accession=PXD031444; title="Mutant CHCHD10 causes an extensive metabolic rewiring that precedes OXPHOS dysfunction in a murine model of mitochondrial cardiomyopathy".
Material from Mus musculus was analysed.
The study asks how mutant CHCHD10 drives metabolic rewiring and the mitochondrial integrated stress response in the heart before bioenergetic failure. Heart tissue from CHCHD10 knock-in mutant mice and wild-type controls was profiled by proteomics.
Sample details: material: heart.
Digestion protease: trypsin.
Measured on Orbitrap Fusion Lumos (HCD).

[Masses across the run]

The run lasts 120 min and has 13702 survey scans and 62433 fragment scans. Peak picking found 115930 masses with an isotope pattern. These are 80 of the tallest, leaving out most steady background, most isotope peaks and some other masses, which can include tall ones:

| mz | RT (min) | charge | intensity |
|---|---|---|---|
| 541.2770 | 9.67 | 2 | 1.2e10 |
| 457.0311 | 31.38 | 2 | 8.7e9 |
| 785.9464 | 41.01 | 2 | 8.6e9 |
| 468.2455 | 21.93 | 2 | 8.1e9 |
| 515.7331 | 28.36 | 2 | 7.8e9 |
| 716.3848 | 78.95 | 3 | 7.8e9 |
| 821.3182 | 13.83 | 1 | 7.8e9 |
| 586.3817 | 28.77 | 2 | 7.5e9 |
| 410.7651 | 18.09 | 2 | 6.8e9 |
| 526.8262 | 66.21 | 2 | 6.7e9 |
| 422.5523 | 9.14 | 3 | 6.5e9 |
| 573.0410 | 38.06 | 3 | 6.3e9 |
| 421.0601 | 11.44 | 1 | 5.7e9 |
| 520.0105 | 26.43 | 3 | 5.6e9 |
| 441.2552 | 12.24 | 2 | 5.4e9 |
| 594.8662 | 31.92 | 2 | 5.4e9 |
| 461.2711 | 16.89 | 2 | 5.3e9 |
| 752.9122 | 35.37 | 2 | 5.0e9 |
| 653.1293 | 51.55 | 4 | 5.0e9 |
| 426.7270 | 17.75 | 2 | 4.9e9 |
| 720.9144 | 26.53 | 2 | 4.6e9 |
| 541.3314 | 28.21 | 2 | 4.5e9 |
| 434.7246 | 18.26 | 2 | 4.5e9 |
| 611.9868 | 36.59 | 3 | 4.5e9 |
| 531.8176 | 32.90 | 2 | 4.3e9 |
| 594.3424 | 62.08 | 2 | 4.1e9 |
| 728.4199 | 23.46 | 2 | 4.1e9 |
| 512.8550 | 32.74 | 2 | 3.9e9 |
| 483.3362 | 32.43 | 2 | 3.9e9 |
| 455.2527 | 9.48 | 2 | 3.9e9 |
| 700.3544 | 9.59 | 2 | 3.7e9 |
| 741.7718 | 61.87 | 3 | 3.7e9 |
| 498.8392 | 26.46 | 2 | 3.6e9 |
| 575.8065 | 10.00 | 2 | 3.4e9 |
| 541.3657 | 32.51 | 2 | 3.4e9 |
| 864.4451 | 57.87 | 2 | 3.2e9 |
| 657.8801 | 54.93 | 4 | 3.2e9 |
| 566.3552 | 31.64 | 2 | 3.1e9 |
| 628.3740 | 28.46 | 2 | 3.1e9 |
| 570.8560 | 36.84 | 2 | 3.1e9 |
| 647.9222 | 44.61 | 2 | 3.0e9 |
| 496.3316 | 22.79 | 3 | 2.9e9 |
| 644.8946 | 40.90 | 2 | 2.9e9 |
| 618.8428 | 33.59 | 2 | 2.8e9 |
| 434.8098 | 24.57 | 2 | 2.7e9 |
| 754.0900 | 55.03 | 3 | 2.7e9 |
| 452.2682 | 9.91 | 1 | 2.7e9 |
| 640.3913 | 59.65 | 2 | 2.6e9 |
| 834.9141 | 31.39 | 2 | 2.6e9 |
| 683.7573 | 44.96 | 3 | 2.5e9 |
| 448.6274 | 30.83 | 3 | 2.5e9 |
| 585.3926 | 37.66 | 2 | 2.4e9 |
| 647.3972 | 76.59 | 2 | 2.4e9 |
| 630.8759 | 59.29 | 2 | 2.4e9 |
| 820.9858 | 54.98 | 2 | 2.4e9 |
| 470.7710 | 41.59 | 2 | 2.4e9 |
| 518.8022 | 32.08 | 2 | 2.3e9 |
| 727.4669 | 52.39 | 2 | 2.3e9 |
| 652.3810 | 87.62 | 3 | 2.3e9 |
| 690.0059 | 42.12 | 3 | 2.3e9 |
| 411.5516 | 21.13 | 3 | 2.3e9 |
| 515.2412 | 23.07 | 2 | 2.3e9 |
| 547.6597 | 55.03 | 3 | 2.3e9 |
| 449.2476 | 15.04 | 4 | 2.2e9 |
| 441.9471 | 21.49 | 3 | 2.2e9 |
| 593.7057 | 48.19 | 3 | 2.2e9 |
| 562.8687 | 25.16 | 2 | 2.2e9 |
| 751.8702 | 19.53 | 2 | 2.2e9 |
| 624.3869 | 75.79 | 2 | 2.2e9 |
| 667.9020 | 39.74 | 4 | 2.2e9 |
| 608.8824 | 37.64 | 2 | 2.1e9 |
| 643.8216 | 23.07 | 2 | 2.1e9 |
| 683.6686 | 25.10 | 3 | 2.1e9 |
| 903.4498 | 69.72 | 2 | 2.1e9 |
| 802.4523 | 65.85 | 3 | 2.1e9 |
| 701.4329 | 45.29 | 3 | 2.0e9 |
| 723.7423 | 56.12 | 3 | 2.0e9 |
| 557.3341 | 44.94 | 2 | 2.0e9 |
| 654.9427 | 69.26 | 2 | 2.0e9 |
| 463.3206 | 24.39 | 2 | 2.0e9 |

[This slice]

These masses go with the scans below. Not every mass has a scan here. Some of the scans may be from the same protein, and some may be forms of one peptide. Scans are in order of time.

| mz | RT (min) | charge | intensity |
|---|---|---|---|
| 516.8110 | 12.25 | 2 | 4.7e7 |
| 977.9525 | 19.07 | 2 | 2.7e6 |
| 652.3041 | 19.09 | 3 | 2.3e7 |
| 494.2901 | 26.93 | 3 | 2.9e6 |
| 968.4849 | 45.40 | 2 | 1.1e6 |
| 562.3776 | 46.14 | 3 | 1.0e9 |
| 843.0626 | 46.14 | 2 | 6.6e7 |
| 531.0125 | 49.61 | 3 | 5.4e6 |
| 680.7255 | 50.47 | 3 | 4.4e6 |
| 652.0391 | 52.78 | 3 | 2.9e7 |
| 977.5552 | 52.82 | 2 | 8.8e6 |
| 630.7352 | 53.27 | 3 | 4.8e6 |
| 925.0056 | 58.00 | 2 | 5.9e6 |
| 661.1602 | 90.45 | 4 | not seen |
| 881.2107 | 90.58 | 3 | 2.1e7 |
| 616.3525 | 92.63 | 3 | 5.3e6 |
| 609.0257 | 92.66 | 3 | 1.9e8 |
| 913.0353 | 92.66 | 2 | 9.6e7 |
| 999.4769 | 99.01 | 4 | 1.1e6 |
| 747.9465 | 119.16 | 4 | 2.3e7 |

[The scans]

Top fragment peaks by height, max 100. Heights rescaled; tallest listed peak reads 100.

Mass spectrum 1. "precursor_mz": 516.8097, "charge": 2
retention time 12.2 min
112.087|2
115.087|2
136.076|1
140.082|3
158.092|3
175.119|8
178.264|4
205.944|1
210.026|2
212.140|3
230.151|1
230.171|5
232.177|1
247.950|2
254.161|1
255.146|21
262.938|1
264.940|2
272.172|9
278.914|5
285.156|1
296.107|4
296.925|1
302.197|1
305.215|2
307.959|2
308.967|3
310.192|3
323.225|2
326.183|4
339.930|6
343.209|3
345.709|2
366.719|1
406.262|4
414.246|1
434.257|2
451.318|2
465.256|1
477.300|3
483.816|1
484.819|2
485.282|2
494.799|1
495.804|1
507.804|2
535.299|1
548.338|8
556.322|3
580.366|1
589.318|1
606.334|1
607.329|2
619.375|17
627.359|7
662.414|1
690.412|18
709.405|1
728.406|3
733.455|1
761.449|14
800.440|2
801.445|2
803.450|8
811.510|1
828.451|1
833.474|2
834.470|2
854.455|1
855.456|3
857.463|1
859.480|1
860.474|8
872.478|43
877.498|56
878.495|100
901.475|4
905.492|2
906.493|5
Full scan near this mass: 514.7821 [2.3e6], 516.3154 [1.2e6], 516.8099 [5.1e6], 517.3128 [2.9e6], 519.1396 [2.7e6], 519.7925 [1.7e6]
Best hit: [TMTpro]-TAAAAAPR [99%]
Source protein: Succinate dehydrogenase [ubiquinone] iron-sulfur subunit, mitochondrial (Sdhb, Q9CQA3)
Fragment assignments: y1 175.119, y2 272.172, y3 343.209, y4 414.246, y5 485.282, y6 556.322, y7 627.359, b1 406.262, b2 477.300, b3 548.338, b4 619.375, b5 690.412, b6 761.449, y1-NH3 158.092, y2-H2O 254.161, y2-NH3 255.146, y3-NH3 326.183, a5 662.414, a6 733.455, precursor-H2O^2 507.804, AAAA internal 285.156, immonium R-NH3 112.087, cleaved tag 305.215

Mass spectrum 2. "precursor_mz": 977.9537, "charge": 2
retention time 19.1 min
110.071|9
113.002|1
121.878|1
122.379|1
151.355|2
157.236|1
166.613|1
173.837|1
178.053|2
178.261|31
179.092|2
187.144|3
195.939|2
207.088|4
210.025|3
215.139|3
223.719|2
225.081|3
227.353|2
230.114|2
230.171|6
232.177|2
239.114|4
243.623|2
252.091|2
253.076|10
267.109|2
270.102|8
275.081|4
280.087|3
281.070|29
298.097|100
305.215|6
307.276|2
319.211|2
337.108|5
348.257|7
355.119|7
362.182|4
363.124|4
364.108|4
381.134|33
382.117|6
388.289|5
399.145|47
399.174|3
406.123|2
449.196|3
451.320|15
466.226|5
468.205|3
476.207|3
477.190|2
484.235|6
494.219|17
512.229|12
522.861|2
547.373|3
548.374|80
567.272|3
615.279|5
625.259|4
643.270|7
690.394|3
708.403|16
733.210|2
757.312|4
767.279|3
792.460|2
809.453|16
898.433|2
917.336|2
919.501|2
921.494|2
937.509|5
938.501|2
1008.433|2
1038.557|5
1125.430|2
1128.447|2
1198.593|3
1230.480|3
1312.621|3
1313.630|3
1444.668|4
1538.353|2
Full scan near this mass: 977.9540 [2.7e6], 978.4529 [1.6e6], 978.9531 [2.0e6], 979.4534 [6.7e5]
Best hit: C[Carbamidomethyl]HTIMNC[Carbamidomethyl]TQTC[Carbamidomethyl]PK[TMTpro] [99%]
Source protein: Succinate dehydrogenase [ubiquinone] iron-sulfur subunit, mitochondrial (Sdhb, Q9CQA3)
Fragment assignments: y1 451.320, y2 548.374, y3 708.403, y4 809.453, y5 937.509, y6 1038.557, y7 1198.593, y8 1312.621, b2 298.097, b3 399.145, b4 512.229, b5 643.270, b6 757.312, b7 917.336, y3-H2O 690.394, y5-H2O 919.501, b2-H2O 280.087, b3-H2O 381.134, b4-H2O 494.219, b5-H2O 625.259, b9-H2O 1128.447, b10-NH3 1230.480, a2 270.102, a4 484.235, TI-CO internal 187.144, TI internal 215.139, TQ internal 230.114, HT internal 239.114, NC[Carbamidomethyl] internal 275.081, MNC[Carbamidomethyl] internal 406.123, immonium H 110.071, cleaved tag 305.215, y8 M+1 1313.630

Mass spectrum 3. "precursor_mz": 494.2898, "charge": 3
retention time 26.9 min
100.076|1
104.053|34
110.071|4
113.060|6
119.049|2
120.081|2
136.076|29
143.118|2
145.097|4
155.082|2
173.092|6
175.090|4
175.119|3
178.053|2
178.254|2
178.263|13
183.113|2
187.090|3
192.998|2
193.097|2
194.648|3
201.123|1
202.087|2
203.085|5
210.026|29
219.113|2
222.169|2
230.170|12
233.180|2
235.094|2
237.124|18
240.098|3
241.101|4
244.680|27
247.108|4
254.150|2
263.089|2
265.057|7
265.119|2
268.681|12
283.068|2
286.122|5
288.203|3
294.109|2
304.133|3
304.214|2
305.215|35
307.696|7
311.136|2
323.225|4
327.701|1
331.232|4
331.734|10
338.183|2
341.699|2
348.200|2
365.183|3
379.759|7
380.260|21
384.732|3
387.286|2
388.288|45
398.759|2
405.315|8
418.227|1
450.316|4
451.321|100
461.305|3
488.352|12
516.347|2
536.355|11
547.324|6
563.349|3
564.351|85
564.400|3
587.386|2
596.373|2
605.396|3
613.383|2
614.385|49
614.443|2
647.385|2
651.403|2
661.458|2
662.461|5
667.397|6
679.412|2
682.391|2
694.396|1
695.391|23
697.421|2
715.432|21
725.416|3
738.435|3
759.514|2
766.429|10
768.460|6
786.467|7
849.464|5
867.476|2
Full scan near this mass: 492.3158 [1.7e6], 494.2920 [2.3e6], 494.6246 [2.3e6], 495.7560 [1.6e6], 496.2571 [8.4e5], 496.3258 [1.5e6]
Best hit: K[TMTpro]MMATYK[TMTpro] [55%]
Source protein: Succinate dehydrogenase [ubiquinone] iron-sulfur subunit, mitochondrial (Sdhb, Q9CQA3), if the peptide is right
Fragment assignments: y1 451.321, y2 614.385, y2^2 307.696, y3 715.432, y4 786.467, b2 564.351, b3 695.391, b3^2 348.200, b4 766.429, b5 867.476, y2-H2O 596.373, y3-H2O 697.421, y4-H2O 768.460, y4-H2O^2 384.732, b2-NH3 547.324, b5-H2O 849.464, a1 405.315, a2 536.355, a3 667.397, a4 738.435, AT-CO internal 145.097, AT-H2O internal 155.082, AT internal 173.092, MA-CO internal 175.090, MA internal 203.085, MM-CO internal 235.094, TY-CO internal 237.124, TY-H2O internal 247.108, MM internal 263.089, TY internal 265.119, MAT-H2O internal 286.122, MAT internal 304.133, immonium M 104.053, immonium Y 136.076, cleaved tag 305.215

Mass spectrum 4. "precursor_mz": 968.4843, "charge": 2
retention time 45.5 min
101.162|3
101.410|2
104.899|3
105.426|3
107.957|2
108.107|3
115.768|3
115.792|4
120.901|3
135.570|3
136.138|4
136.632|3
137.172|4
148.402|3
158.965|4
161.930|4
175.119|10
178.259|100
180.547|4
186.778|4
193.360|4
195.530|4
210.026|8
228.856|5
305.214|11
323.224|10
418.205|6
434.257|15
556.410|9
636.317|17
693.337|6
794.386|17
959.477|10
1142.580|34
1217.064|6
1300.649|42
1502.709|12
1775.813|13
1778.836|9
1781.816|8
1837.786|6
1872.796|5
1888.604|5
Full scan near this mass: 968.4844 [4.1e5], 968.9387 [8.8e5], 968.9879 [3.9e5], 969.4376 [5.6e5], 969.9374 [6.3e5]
Best hit: [TMTpro]-ESDGTPGGLASLENER [90%]
Source protein: Sorbin and SH3 domain-containing protein 1 (Sorbs1, Q62417)
Fragment assignments: y1 175.119, y3 418.205, y11 1142.580, y13 1300.649, y15 1502.709, b1 434.257, b3 636.317, b4 693.337, b5 794.386, precursor-H2O^2 959.477, cleaved tag 305.214

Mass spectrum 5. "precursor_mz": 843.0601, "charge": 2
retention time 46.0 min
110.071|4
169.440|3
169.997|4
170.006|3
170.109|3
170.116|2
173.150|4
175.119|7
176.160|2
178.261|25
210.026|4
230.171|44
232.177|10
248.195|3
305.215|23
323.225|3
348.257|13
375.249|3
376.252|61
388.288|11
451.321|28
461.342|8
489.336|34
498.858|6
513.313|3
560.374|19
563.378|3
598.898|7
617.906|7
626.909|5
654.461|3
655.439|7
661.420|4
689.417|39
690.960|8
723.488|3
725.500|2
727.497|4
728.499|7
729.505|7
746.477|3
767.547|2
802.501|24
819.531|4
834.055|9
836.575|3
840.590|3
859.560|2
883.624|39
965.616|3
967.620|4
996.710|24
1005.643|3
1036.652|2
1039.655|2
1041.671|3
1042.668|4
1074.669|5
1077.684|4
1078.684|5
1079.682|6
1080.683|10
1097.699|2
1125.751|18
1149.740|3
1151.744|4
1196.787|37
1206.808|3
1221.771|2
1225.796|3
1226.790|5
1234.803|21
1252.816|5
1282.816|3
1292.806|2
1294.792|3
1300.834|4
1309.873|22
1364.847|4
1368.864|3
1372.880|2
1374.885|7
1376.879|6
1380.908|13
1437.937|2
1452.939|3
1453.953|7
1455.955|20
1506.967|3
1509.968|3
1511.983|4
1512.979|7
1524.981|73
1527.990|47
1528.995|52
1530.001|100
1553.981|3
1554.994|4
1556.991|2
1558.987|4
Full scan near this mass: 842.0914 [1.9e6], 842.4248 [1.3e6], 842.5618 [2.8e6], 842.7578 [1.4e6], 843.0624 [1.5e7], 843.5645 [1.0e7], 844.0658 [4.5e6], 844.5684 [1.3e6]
Best hit: [TMTpro]-AIAEIK[TMTpro]K[TMTpro] [98%]
Source protein: Succinate dehydrogenase [ubiquinone] iron-sulfur subunit, mitochondrial (Sdhb, Q9CQA3) (or a close relative)
Fragment assignments: y1 451.321, y2 883.624, y3 996.710, y4 1125.751, y4^2 563.378, y5 1196.787, y5^2 598.898, y6 1309.873, y6^2 655.439, b1 376.252, b2 489.336, b3 560.374, b4 689.417, b5 802.501, b6 1234.803, b6^2 617.906, a1 348.257, a2 461.342, a4 661.420, a6 1206.808, precursor-H2O^2 834.055, AEIK[TMTpro] internal 746.477, cleaved tag 305.215

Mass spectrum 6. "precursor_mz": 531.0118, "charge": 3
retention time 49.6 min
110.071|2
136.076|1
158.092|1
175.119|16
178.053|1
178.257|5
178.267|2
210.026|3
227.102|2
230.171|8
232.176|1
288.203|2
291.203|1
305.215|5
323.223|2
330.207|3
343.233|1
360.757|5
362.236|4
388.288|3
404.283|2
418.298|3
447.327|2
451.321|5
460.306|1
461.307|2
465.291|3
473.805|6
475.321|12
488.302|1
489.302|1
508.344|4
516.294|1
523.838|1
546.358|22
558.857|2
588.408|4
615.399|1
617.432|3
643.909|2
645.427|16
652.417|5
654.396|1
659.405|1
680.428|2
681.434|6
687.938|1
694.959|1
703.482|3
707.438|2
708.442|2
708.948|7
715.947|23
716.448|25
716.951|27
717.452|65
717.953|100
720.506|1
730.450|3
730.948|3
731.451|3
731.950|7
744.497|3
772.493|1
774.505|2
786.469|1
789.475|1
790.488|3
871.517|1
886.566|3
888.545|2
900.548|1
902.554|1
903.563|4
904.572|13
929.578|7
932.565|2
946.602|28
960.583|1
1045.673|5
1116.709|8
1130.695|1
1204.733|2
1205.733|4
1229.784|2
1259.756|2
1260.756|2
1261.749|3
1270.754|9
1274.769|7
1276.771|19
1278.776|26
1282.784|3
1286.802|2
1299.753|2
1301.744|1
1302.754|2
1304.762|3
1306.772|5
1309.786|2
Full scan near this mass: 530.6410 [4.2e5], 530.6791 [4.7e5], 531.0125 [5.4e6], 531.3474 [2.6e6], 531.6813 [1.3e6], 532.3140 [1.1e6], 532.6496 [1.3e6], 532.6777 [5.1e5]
Best hit: [TMTpro]-GIAVPEK[TMTpro]LR [99%]
Source protein: Serine--tRNA ligase, cytoplasmic (Sars1, P26638)
Fragment assignments: y1 175.119, y2 288.203, y3 720.506, y3^2 360.757, y5 946.602, y5^2 473.805, y6 1045.673, y7 1116.709, y7^2 558.857, y8 1229.784, y8^2 615.399, b1 362.236, b2 475.321, b3 546.358, b4 645.427, b6 871.517, b7^2 652.417, y1-NH3 158.092, y3-NH3 703.482, y5-NH3 929.578, y5-NH3^2 465.291, b7-NH3 1286.802, a2 447.327, a4 617.432, PEK[TMTpro] internal 659.405, PEK[TMTpro]L internal 772.493, cleaved tag 305.215

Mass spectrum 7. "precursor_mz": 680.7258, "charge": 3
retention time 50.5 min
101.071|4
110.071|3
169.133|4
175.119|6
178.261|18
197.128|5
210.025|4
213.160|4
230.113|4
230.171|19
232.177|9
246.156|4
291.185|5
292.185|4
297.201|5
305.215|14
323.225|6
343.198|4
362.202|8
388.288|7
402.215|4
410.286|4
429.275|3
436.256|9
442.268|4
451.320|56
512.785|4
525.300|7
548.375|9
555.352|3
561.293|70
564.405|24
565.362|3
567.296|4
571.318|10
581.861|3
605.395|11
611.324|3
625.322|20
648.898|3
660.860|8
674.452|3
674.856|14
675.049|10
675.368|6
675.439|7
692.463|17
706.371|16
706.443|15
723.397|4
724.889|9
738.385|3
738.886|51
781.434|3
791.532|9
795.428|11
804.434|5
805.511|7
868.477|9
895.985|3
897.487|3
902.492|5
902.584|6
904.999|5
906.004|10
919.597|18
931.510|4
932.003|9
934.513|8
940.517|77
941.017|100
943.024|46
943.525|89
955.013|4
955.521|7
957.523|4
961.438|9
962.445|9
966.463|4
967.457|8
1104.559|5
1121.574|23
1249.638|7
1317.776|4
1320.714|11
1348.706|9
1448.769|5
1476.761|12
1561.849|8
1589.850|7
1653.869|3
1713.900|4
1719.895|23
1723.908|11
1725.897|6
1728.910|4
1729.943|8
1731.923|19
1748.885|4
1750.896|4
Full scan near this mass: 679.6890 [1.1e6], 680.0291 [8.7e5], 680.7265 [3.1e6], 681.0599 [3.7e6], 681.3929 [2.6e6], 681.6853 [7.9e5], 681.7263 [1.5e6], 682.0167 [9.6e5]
Best hit: [TMTpro]-MMRPVSDQVQIK[TMTpro] [99%]
Source protein: PAT complex subunit CCDC47 (Ccdc47, Q9D024)
Fragment assignments: y1 451.320, y2 564.405, y3 692.463, y4 791.532, y5 919.597, y9 1317.776, b1 436.256, b2 567.296, b3 723.397, b3^2 362.202, b7 1121.574, b7^2 561.293, b8 1249.638, b8^2 625.322, b9 1348.706, b9^2 674.856, b10 1476.761, b10^2 738.886, b11 1589.850, b11^2 795.428, y3-H2O 674.452, y3-NH3 675.439, b3-NH3 706.371, b4-NH3^2 402.215, b5-NH3 902.492, b7-NH3 1104.559, a9 1320.714, a10 1448.769, a11 1561.849, precursor-NH3^3 675.049, immonium Q 101.071, cleaved tag 305.215

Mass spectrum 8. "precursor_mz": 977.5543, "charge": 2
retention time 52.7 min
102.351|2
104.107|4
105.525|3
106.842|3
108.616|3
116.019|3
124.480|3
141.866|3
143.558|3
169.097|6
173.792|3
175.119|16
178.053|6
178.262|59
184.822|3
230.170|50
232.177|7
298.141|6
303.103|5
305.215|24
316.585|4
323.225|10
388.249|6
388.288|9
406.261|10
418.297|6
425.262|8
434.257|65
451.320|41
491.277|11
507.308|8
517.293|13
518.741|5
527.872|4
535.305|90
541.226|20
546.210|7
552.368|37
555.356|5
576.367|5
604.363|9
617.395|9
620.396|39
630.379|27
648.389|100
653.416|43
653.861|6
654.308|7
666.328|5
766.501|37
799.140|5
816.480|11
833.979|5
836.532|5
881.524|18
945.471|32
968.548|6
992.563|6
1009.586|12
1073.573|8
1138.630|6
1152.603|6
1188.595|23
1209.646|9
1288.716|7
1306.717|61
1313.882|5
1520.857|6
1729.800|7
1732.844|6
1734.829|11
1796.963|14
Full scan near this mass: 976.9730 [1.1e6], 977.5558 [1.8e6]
Best hit: [TMTpro]-ETLPAEQDLTTK[TMTpro] [99%]
Source protein: Proteasome subunit alpha type-1 (Psma1, Q9R1P4)
Fragment assignments: y1 451.320, y2 552.368, y3 653.416, y4 766.501, y5 881.524, y6 1009.586, y7 1138.630, y9 1306.717, y9^2 653.861, y11 1520.857, b1 434.257, b2 535.305, b3 648.389, b5 816.480, b7 1073.573, b8 1188.595, y6-NH3 992.563, y9-H2O 1288.716, b2-H2O 517.293, b3-H2O 630.379, a1 406.261, a2 507.308, a3 620.396, precursor-H2O^2 968.548, PA internal 169.097, PAE internal 298.141, PAEQD internal 541.226, PAEQDL internal 654.308, cleaved tag 305.215

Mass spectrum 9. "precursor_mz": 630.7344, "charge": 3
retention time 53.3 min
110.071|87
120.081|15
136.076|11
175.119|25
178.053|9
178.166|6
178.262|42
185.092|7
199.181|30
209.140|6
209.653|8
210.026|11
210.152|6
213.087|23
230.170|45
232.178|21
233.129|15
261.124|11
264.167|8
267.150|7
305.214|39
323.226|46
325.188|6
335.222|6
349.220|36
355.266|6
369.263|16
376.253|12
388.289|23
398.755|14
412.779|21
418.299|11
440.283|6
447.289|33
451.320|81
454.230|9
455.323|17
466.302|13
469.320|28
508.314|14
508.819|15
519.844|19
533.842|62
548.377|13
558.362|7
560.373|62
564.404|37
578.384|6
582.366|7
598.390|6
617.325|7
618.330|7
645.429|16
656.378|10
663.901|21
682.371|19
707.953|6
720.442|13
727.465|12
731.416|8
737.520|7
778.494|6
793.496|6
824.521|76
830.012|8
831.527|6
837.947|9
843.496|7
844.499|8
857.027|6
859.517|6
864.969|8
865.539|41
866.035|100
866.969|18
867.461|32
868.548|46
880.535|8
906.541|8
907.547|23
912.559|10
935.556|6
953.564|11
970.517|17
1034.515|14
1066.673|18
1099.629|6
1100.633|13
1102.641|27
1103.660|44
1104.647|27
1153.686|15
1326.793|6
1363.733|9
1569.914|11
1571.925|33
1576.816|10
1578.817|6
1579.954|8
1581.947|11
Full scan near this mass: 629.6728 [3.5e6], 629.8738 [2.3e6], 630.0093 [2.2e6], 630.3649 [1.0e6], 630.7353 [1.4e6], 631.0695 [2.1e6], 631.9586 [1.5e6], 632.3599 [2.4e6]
Best hit: [TMTpro]-K[TMTpro]SIEPYLK[TMTpro] [99%]
Source protein: Succinate dehydrogenase [ubiquinone] iron-sulfur subunit, mitochondrial (Sdhb, Q9CQA3)
Fragment assignments: y1 451.320, y2 564.404, y3 727.465, y4 824.521, y5 953.564, y7 1153.686, b1 737.520, b1^2 369.263, b2^2 412.779, b3^2 469.320, b4 1066.673, b4^2 533.842, b5^2 582.366, b6 1326.793, b6^2 663.901, b7^2 720.442, y5-H2O 935.556, immonium Y 136.076, cleaved tag 305.214

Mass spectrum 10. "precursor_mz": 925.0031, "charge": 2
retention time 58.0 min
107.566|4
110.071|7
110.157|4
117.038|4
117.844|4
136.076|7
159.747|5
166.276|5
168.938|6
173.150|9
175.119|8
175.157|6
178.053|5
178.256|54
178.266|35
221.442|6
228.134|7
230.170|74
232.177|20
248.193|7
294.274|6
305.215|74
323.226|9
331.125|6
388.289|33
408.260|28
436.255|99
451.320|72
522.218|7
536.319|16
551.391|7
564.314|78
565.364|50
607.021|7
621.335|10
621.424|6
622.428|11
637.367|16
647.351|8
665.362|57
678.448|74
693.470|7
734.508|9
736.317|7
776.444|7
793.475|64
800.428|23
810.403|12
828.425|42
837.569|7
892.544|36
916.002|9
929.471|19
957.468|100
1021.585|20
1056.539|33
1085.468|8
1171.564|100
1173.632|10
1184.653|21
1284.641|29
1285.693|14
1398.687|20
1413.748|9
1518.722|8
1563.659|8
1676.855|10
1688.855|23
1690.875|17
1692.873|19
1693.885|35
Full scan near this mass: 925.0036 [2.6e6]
Best hit: [TMTpro]-MQTYEVDLNK[TMTpro] [99%]
Source protein: Succinate dehydrogenase [ubiquinone] iron-sulfur subunit, mitochondrial (Sdhb, Q9CQA3)
Fragment assignments: y1 451.320, y2 565.364, y3 678.448, y4 793.475, y5 892.544, y6 1021.585, y7 1184.653, y8 1285.693, y9 1413.748, b1 436.255, b2 564.314, b3 665.362, b4 828.425, b5 957.468, b6 1056.539, b7 1171.564, b8 1284.641, b9 1398.687, y4-NH3 776.444, b3-H2O 647.351, a1 408.260, a2 536.319, a3 637.367, a4 800.428, a5 929.471, precursor-H2O^2 916.002, LN internal 228.134, QTYE internal 522.218, immonium Y 136.076, cleaved tag 305.215

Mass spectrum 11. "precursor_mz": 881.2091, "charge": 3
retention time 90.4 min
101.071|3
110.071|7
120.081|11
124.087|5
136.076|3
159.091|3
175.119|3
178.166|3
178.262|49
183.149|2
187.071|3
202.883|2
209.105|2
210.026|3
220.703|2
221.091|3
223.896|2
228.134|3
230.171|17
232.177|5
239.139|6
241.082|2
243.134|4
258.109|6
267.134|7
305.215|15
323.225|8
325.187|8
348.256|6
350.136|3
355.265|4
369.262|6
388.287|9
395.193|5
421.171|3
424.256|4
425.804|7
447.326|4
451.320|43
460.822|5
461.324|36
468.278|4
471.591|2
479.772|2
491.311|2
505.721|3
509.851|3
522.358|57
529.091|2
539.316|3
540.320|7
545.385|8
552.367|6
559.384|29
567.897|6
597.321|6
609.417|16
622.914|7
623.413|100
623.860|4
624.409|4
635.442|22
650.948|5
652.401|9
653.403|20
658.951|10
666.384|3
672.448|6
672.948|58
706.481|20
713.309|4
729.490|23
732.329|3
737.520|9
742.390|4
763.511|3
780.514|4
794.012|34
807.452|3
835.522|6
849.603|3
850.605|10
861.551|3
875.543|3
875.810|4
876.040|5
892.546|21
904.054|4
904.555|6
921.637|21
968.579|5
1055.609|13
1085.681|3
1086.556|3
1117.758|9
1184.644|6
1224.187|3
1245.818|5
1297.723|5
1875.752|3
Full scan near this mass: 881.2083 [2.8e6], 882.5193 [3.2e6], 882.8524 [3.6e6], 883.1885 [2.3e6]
Best hit: [TMTpro]-K[TMTpro]LAPVQVLEYGEAIAK[TMTpro] [99%]
Source protein: Sorbin and SH3 domain-containing protein 1 (Sorbs1, Q62417)
Fragment assignments: y1 451.320, y2 522.358, y3 635.442, y4 706.481, y5 835.522, y6 892.546, y7 1055.609, y8 1184.644, y9 1297.723, b1 737.520, b1^2 369.262, b2 850.605, b2^2 425.804, b3 921.637, b3^2 461.324, b4^2 509.851, b5 1117.758, b5^2 559.384, b6 1245.818, b6^2 623.413, b7^2 672.948, b8^2 729.490, b9^2 794.012, b10^2 875.543, b11^2 904.054, b12^2 968.579, GE internal 187.071, YG internal 221.091, VQ internal 228.134, LE internal 243.134, GEA internal 258.109, PVQ internal 325.187, EYG internal 350.136, YGEA internal 421.171, PVQV internal 424.256, PVQVLE internal 666.384, immonium Q 101.071, immonium Y 136.076, cleaved tag 305.215, b10^2 M+1 876.040, b11^2 M+1 904.555

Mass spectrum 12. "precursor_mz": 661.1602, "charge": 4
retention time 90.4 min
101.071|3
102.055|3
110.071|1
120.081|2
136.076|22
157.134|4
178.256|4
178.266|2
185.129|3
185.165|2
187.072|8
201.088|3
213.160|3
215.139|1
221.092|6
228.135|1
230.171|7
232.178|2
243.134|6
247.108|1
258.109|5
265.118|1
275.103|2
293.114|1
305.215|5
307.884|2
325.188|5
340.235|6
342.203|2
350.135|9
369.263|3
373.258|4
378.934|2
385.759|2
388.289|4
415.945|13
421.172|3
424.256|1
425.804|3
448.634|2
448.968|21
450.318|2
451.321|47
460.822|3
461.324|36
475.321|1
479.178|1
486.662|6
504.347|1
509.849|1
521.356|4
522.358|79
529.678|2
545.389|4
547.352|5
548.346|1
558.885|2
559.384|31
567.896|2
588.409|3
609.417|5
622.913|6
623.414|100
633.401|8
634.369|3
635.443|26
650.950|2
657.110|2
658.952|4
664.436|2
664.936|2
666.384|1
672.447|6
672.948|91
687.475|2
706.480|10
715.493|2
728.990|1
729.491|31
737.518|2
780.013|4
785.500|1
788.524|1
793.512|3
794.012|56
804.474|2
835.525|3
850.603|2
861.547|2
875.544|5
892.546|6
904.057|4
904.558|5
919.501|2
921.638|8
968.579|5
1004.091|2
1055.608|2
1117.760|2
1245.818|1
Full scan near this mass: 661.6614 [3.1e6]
The same neutral mass as scan 11, in a different charge state and at about the same time. Recurring here: scan 11's b12^2, y1, y2, y3, y4, y5, y6 and y7.
Best hit: [TMTpro]-K[TMTpro]LAPVQVLEYGEAIAK[TMTpro] [99%]
Source protein: Sorbin and SH3 domain-containing protein 1 (Sorbs1, Q62417)
Fragment assignments: y1 451.321, y2 522.358, y3 635.443, y4 706.480, y5 835.525, y6 892.546, y7 1055.608, b1 737.518, b1^2 369.263, b2 850.603, b2^2 425.804, b3 921.638, b3^2 461.324, b4^2 509.849, b5 1117.760, b5^2 559.384, b6 1245.818, b6^2 623.414, b7^2 672.948, b8^2 729.491, b9^2 794.012, b10^2 875.544, b11^2 904.057, b12^2 968.579, b13^2 1004.091, y2-H2O 504.347, b7-NH3^2 664.436, b9-NH3^2 785.500, LA-CO internal 157.134, LA internal 185.129, VL-CO internal 185.165, GE internal 187.072, EA internal 201.088, VL internal 213.160, LE-CO internal 215.139, YG internal 221.092, VQ internal 228.135, LE internal 243.134, GEA internal 258.109, EY-CO internal 265.118, EY-H2O internal 275.103, EY internal 293.114, PVQ internal 325.188, VLE internal 342.203, EYG internal 350.135, YGEA internal 421.172, PVQV internal 424.256, EYGE internal 479.178, PVQVLE internal 666.384, immonium Q 101.071, immonium E 102.055, immonium Y 136.076, cleaved tag 305.215, b7-NH3^2 M+1 664.936, b11^2 M+1 904.558

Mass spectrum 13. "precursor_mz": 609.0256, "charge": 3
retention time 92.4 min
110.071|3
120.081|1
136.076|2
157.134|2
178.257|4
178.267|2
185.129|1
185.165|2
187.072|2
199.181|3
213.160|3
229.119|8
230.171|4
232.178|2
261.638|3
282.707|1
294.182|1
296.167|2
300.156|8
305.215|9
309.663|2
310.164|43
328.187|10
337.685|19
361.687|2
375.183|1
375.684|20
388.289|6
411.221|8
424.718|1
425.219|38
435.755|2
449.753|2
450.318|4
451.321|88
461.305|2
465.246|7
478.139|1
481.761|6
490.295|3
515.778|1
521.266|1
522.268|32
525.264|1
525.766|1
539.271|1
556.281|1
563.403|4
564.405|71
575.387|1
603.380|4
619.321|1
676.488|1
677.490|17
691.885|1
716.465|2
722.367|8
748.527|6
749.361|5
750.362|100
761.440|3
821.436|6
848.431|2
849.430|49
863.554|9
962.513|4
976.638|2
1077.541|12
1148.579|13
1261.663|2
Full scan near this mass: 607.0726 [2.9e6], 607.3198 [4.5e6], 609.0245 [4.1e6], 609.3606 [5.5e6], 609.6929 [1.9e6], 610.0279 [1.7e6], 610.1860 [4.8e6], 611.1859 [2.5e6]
Best hit: [TMTpro]-C[Carbamidomethyl]GPMVLDALIK[TMTpro] [99%]
Source protein: Succinate dehydrogenase [ubiquinone] iron-sulfur subunit, mitochondrial (Sdhb, Q9CQA3)
Fragment assignments: y1 451.321, y2 564.405, y2^2 282.707, y3 677.490, y4 748.527, y5 863.554, y6 976.638, b1 465.246, b2 522.268, b3 619.321, b4 750.362, b5 849.430, b6 962.513, b7 1077.541, b8 1148.579, b9 1261.663, a4 722.367, a5 821.436, AL-CO internal 157.134, AL internal 185.129, VL-CO internal 185.165, DA internal 187.072, VL internal 213.160, LD internal 229.119, LDA internal 300.156, VLD internal 328.187, PMVLD internal 556.281, cleaved tag 305.215

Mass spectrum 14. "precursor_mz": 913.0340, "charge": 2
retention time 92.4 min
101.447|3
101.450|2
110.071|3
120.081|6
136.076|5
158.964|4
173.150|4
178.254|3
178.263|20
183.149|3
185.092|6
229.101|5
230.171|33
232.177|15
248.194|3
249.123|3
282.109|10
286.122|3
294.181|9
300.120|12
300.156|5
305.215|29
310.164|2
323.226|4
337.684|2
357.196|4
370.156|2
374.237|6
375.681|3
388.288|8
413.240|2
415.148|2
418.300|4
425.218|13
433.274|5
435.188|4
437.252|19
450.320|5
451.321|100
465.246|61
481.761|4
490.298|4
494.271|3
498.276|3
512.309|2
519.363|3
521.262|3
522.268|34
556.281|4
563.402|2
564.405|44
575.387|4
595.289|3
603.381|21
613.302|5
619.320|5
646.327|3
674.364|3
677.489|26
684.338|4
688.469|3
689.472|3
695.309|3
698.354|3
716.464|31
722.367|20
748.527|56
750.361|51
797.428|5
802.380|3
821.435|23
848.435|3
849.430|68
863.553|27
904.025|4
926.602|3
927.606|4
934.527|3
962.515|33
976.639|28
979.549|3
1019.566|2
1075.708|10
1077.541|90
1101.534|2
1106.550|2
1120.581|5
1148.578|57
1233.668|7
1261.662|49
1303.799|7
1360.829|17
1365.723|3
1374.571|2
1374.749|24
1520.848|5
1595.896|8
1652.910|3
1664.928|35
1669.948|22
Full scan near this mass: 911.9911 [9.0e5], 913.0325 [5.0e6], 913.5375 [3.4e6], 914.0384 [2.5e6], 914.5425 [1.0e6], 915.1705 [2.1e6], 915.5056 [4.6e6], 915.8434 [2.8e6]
The same neutral mass as scan 13, at another charge and at about the same time. The peaks in common include that scan's b8, b9, y1, y2, y3, y4, y5 and y6.
Best hit: [TMTpro]-C[Carbamidomethyl]GPMVLDALIK[TMTpro] [99%]
Source protein: Succinate dehydrogenase [ubiquinone] iron-sulfur subunit, mitochondrial (Sdhb, Q9CQA3)
Fragment assignments: y1 451.321, y2 564.405, y3 677.489, y4 748.527, y5 863.553, y6 976.639, y7 1075.708, y9 1303.799, y10 1360.829, b1 465.246, b2 522.268, b3 619.320, b4 750.361, b5 849.430, b6 962.515, b7 1077.541, b8 1148.578, b9 1261.662, b10 1374.749, a1 437.252, a2 494.271, a4 722.367, a5 821.435, a8 1120.581, a9 1233.668, precursor-H2O^2 904.025, PM internal 229.101, GPM internal 286.122, LDA internal 300.156, LDAL internal 413.240, PMVLD internal 556.281, cleaved tag 305.215

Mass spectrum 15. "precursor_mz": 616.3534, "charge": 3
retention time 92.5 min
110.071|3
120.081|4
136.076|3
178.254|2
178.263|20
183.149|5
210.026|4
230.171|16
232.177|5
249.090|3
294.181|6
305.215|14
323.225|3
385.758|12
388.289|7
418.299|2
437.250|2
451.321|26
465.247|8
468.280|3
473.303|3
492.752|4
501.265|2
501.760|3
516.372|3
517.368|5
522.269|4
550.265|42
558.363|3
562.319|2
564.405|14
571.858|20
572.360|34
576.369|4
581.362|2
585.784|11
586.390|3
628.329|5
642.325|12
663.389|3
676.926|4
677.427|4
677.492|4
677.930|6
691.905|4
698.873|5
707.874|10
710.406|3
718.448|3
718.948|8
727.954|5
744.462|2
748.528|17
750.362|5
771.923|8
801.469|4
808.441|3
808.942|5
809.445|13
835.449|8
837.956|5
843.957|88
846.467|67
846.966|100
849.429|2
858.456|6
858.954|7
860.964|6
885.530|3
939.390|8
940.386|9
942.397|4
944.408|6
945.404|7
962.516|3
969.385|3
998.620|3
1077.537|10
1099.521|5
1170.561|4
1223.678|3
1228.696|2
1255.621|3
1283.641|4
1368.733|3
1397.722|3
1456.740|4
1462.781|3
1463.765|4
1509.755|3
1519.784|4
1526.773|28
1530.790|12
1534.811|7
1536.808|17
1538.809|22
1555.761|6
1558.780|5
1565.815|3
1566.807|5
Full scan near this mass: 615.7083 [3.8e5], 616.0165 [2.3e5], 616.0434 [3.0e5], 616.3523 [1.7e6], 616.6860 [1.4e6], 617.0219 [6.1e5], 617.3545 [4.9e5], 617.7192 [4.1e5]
Best hit: [TMTpro]-C[Carbamidomethyl]GPMVLDALIK[TMTpro] with a sodium ion in place of a proton (+21.982 Da) (unlocalised) [40%]
Source protein: Succinate dehydrogenase [ubiquinone] iron-sulfur subunit, mitochondrial (Sdhb, Q9CQA3), if the peptide is right
Fragment assignments: y1 451.321, y2 564.405, y3 677.492, y4 748.528, y5 885.530, y6 998.620, y9^2 663.389, y10^2 691.905, b1 465.247, b2 522.269, b4 750.362, b5 849.429, b6 962.516, b7 1099.521, b8 1170.561, b9 1283.641, a1 437.250, cleaved tag 305.215

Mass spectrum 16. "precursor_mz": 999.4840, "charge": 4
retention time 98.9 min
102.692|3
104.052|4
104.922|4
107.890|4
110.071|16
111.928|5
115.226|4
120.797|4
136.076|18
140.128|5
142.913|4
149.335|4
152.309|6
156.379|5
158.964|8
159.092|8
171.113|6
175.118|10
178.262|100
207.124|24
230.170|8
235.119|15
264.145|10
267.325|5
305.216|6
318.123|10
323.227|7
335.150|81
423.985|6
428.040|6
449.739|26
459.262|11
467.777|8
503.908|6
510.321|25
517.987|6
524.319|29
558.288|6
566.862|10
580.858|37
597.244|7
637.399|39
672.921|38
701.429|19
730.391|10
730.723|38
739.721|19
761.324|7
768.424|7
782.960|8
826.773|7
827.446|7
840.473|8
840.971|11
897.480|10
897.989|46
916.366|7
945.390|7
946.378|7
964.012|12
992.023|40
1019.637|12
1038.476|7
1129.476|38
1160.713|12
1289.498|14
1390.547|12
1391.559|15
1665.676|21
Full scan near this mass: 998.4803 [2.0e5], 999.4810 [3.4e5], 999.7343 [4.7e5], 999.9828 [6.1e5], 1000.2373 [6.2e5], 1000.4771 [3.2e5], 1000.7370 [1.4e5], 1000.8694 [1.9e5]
Best hit: [TMTpro]-RPYGVGLLIAGYDDMGPHIFQTC[Carbamidomethyl]PSANYFDC[Carbamidomethyl]R [95%]
Source protein: Proteasome subunit alpha type-1 (Psma1, Q9R1P4)
Fragment assignments: y1 175.118, y2 335.150, y4 597.244, y7 945.390, y9 1129.476, y10 1289.498, y11 1390.547, y13 1665.676, b6^2 467.777, b7^2 524.319, b8 1160.713, b8^2 580.858, b9^2 637.399, b10^2 672.921, b11^2 701.429, b12^2 782.960, b13^2 840.473, b14^2 897.989, b16^2 992.023, b18^3 739.721, y2-NH3 318.123, b6-NH3^2 459.262, GL internal 171.113, PH-CO internal 207.124, PH internal 235.119, immonium M 104.052, immonium H 110.071, immonium Y 136.076, cleaved tag 305.216, b13^2 M+1 840.971, y11 M+1 1391.559

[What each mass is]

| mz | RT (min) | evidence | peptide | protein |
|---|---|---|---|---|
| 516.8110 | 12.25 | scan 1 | [TMTpro]-TAAAAAPR | Sdhb |
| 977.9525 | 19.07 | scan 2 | C[Carbamidomethyl]HTIMNC[Carbamidomethyl]TQTC[Carbamidomethyl]PK[TMTpro] | Sdhb |
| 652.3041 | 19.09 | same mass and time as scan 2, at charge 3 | C[Carbamidomethyl]HTIMNC[Carbamidomethyl]TQTC[Carbamidomethyl]PK[TMTpro] | Sdhb |
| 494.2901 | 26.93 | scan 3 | K[TMTpro]MMATYK[TMTpro] (uncertain) | Sdhb, if the peptide is right |
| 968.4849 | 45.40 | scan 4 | [TMTpro]-ESDGTPGGLASLENER | Sorbs1 |
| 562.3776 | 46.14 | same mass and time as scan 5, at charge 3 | [TMTpro]-AIAEIK[TMTpro]K[TMTpro] | Sdhb (or a close relative) |
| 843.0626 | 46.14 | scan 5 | [TMTpro]-AIAEIK[TMTpro]K[TMTpro] | Sdhb (or a close relative) |
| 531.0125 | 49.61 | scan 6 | [TMTpro]-GIAVPEK[TMTpro]LR | Sars1 |
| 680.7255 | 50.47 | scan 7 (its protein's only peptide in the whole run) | [TMTpro]-MMRPVSDQVQIK[TMTpro] | Ccdc47 (rests on one peptide) |
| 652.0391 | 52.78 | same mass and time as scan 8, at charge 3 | [TMTpro]-ETLPAEQDLTTK[TMTpro] | Psma1 |
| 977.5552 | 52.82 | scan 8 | [TMTpro]-ETLPAEQDLTTK[TMTpro] | Psma1 |
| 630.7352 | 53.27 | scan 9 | [TMTpro]-K[TMTpro]SIEPYLK[TMTpro] | Sdhb |
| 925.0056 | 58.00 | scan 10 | [TMTpro]-MQTYEVDLNK[TMTpro] | Sdhb |
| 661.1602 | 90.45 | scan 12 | [TMTpro]-K[TMTpro]LAPVQVLEYGEAIAK[TMTpro] | Sorbs1 |
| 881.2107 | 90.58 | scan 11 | [TMTpro]-K[TMTpro]LAPVQVLEYGEAIAK[TMTpro] | Sorbs1 |
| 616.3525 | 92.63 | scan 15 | [TMTpro]-C[Carbamidomethyl]GPMVLDALIK[TMTpro] plus a sodium ion in place of a proton (+21.982 Da), site not determined (only a guess) | Sdhb, if the peptide is right |
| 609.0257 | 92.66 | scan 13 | [TMTpro]-C[Carbamidomethyl]GPMVLDALIK[TMTpro] | Sdhb |
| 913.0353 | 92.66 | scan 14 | [TMTpro]-C[Carbamidomethyl]GPMVLDALIK[TMTpro] | Sdhb |
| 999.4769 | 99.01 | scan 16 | [TMTpro]-RPYGVGLLIAGYDDMGPHIFQTC[Carbamidomethyl]PSANYFDC[Carbamidomethyl]R | Psma1 |
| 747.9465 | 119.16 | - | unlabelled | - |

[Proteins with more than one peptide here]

- Scans 1, 2, 5, 9, 10, 13 and 14: 6 peptides of Succinate dehydrogenase [ubiquinone] iron-sulfur subunit, mitochondrial (Sdhb, Q9CQA3). These scans cover residues 33-40, 60-80, 153-160, 245-257 and 264-270 of its 282 residues. 1 of the peptides could also come from a close relative. Scans 3 and 15 may belong here too.
- Scans 4, 11 and 12: 2 peptides of Sorbin and SH3 domain-containing protein 1 (Sorbs1, Q62417). These scans cover residues 431-446 and 1116-1131 of its 1290 residues.
- Scans 8 and 16: 2 peptides of Proteasome subunit alpha type-1 (Psma1, Q9R1P4). These scans cover residues 126-157 and 197-208 of its 263 residues.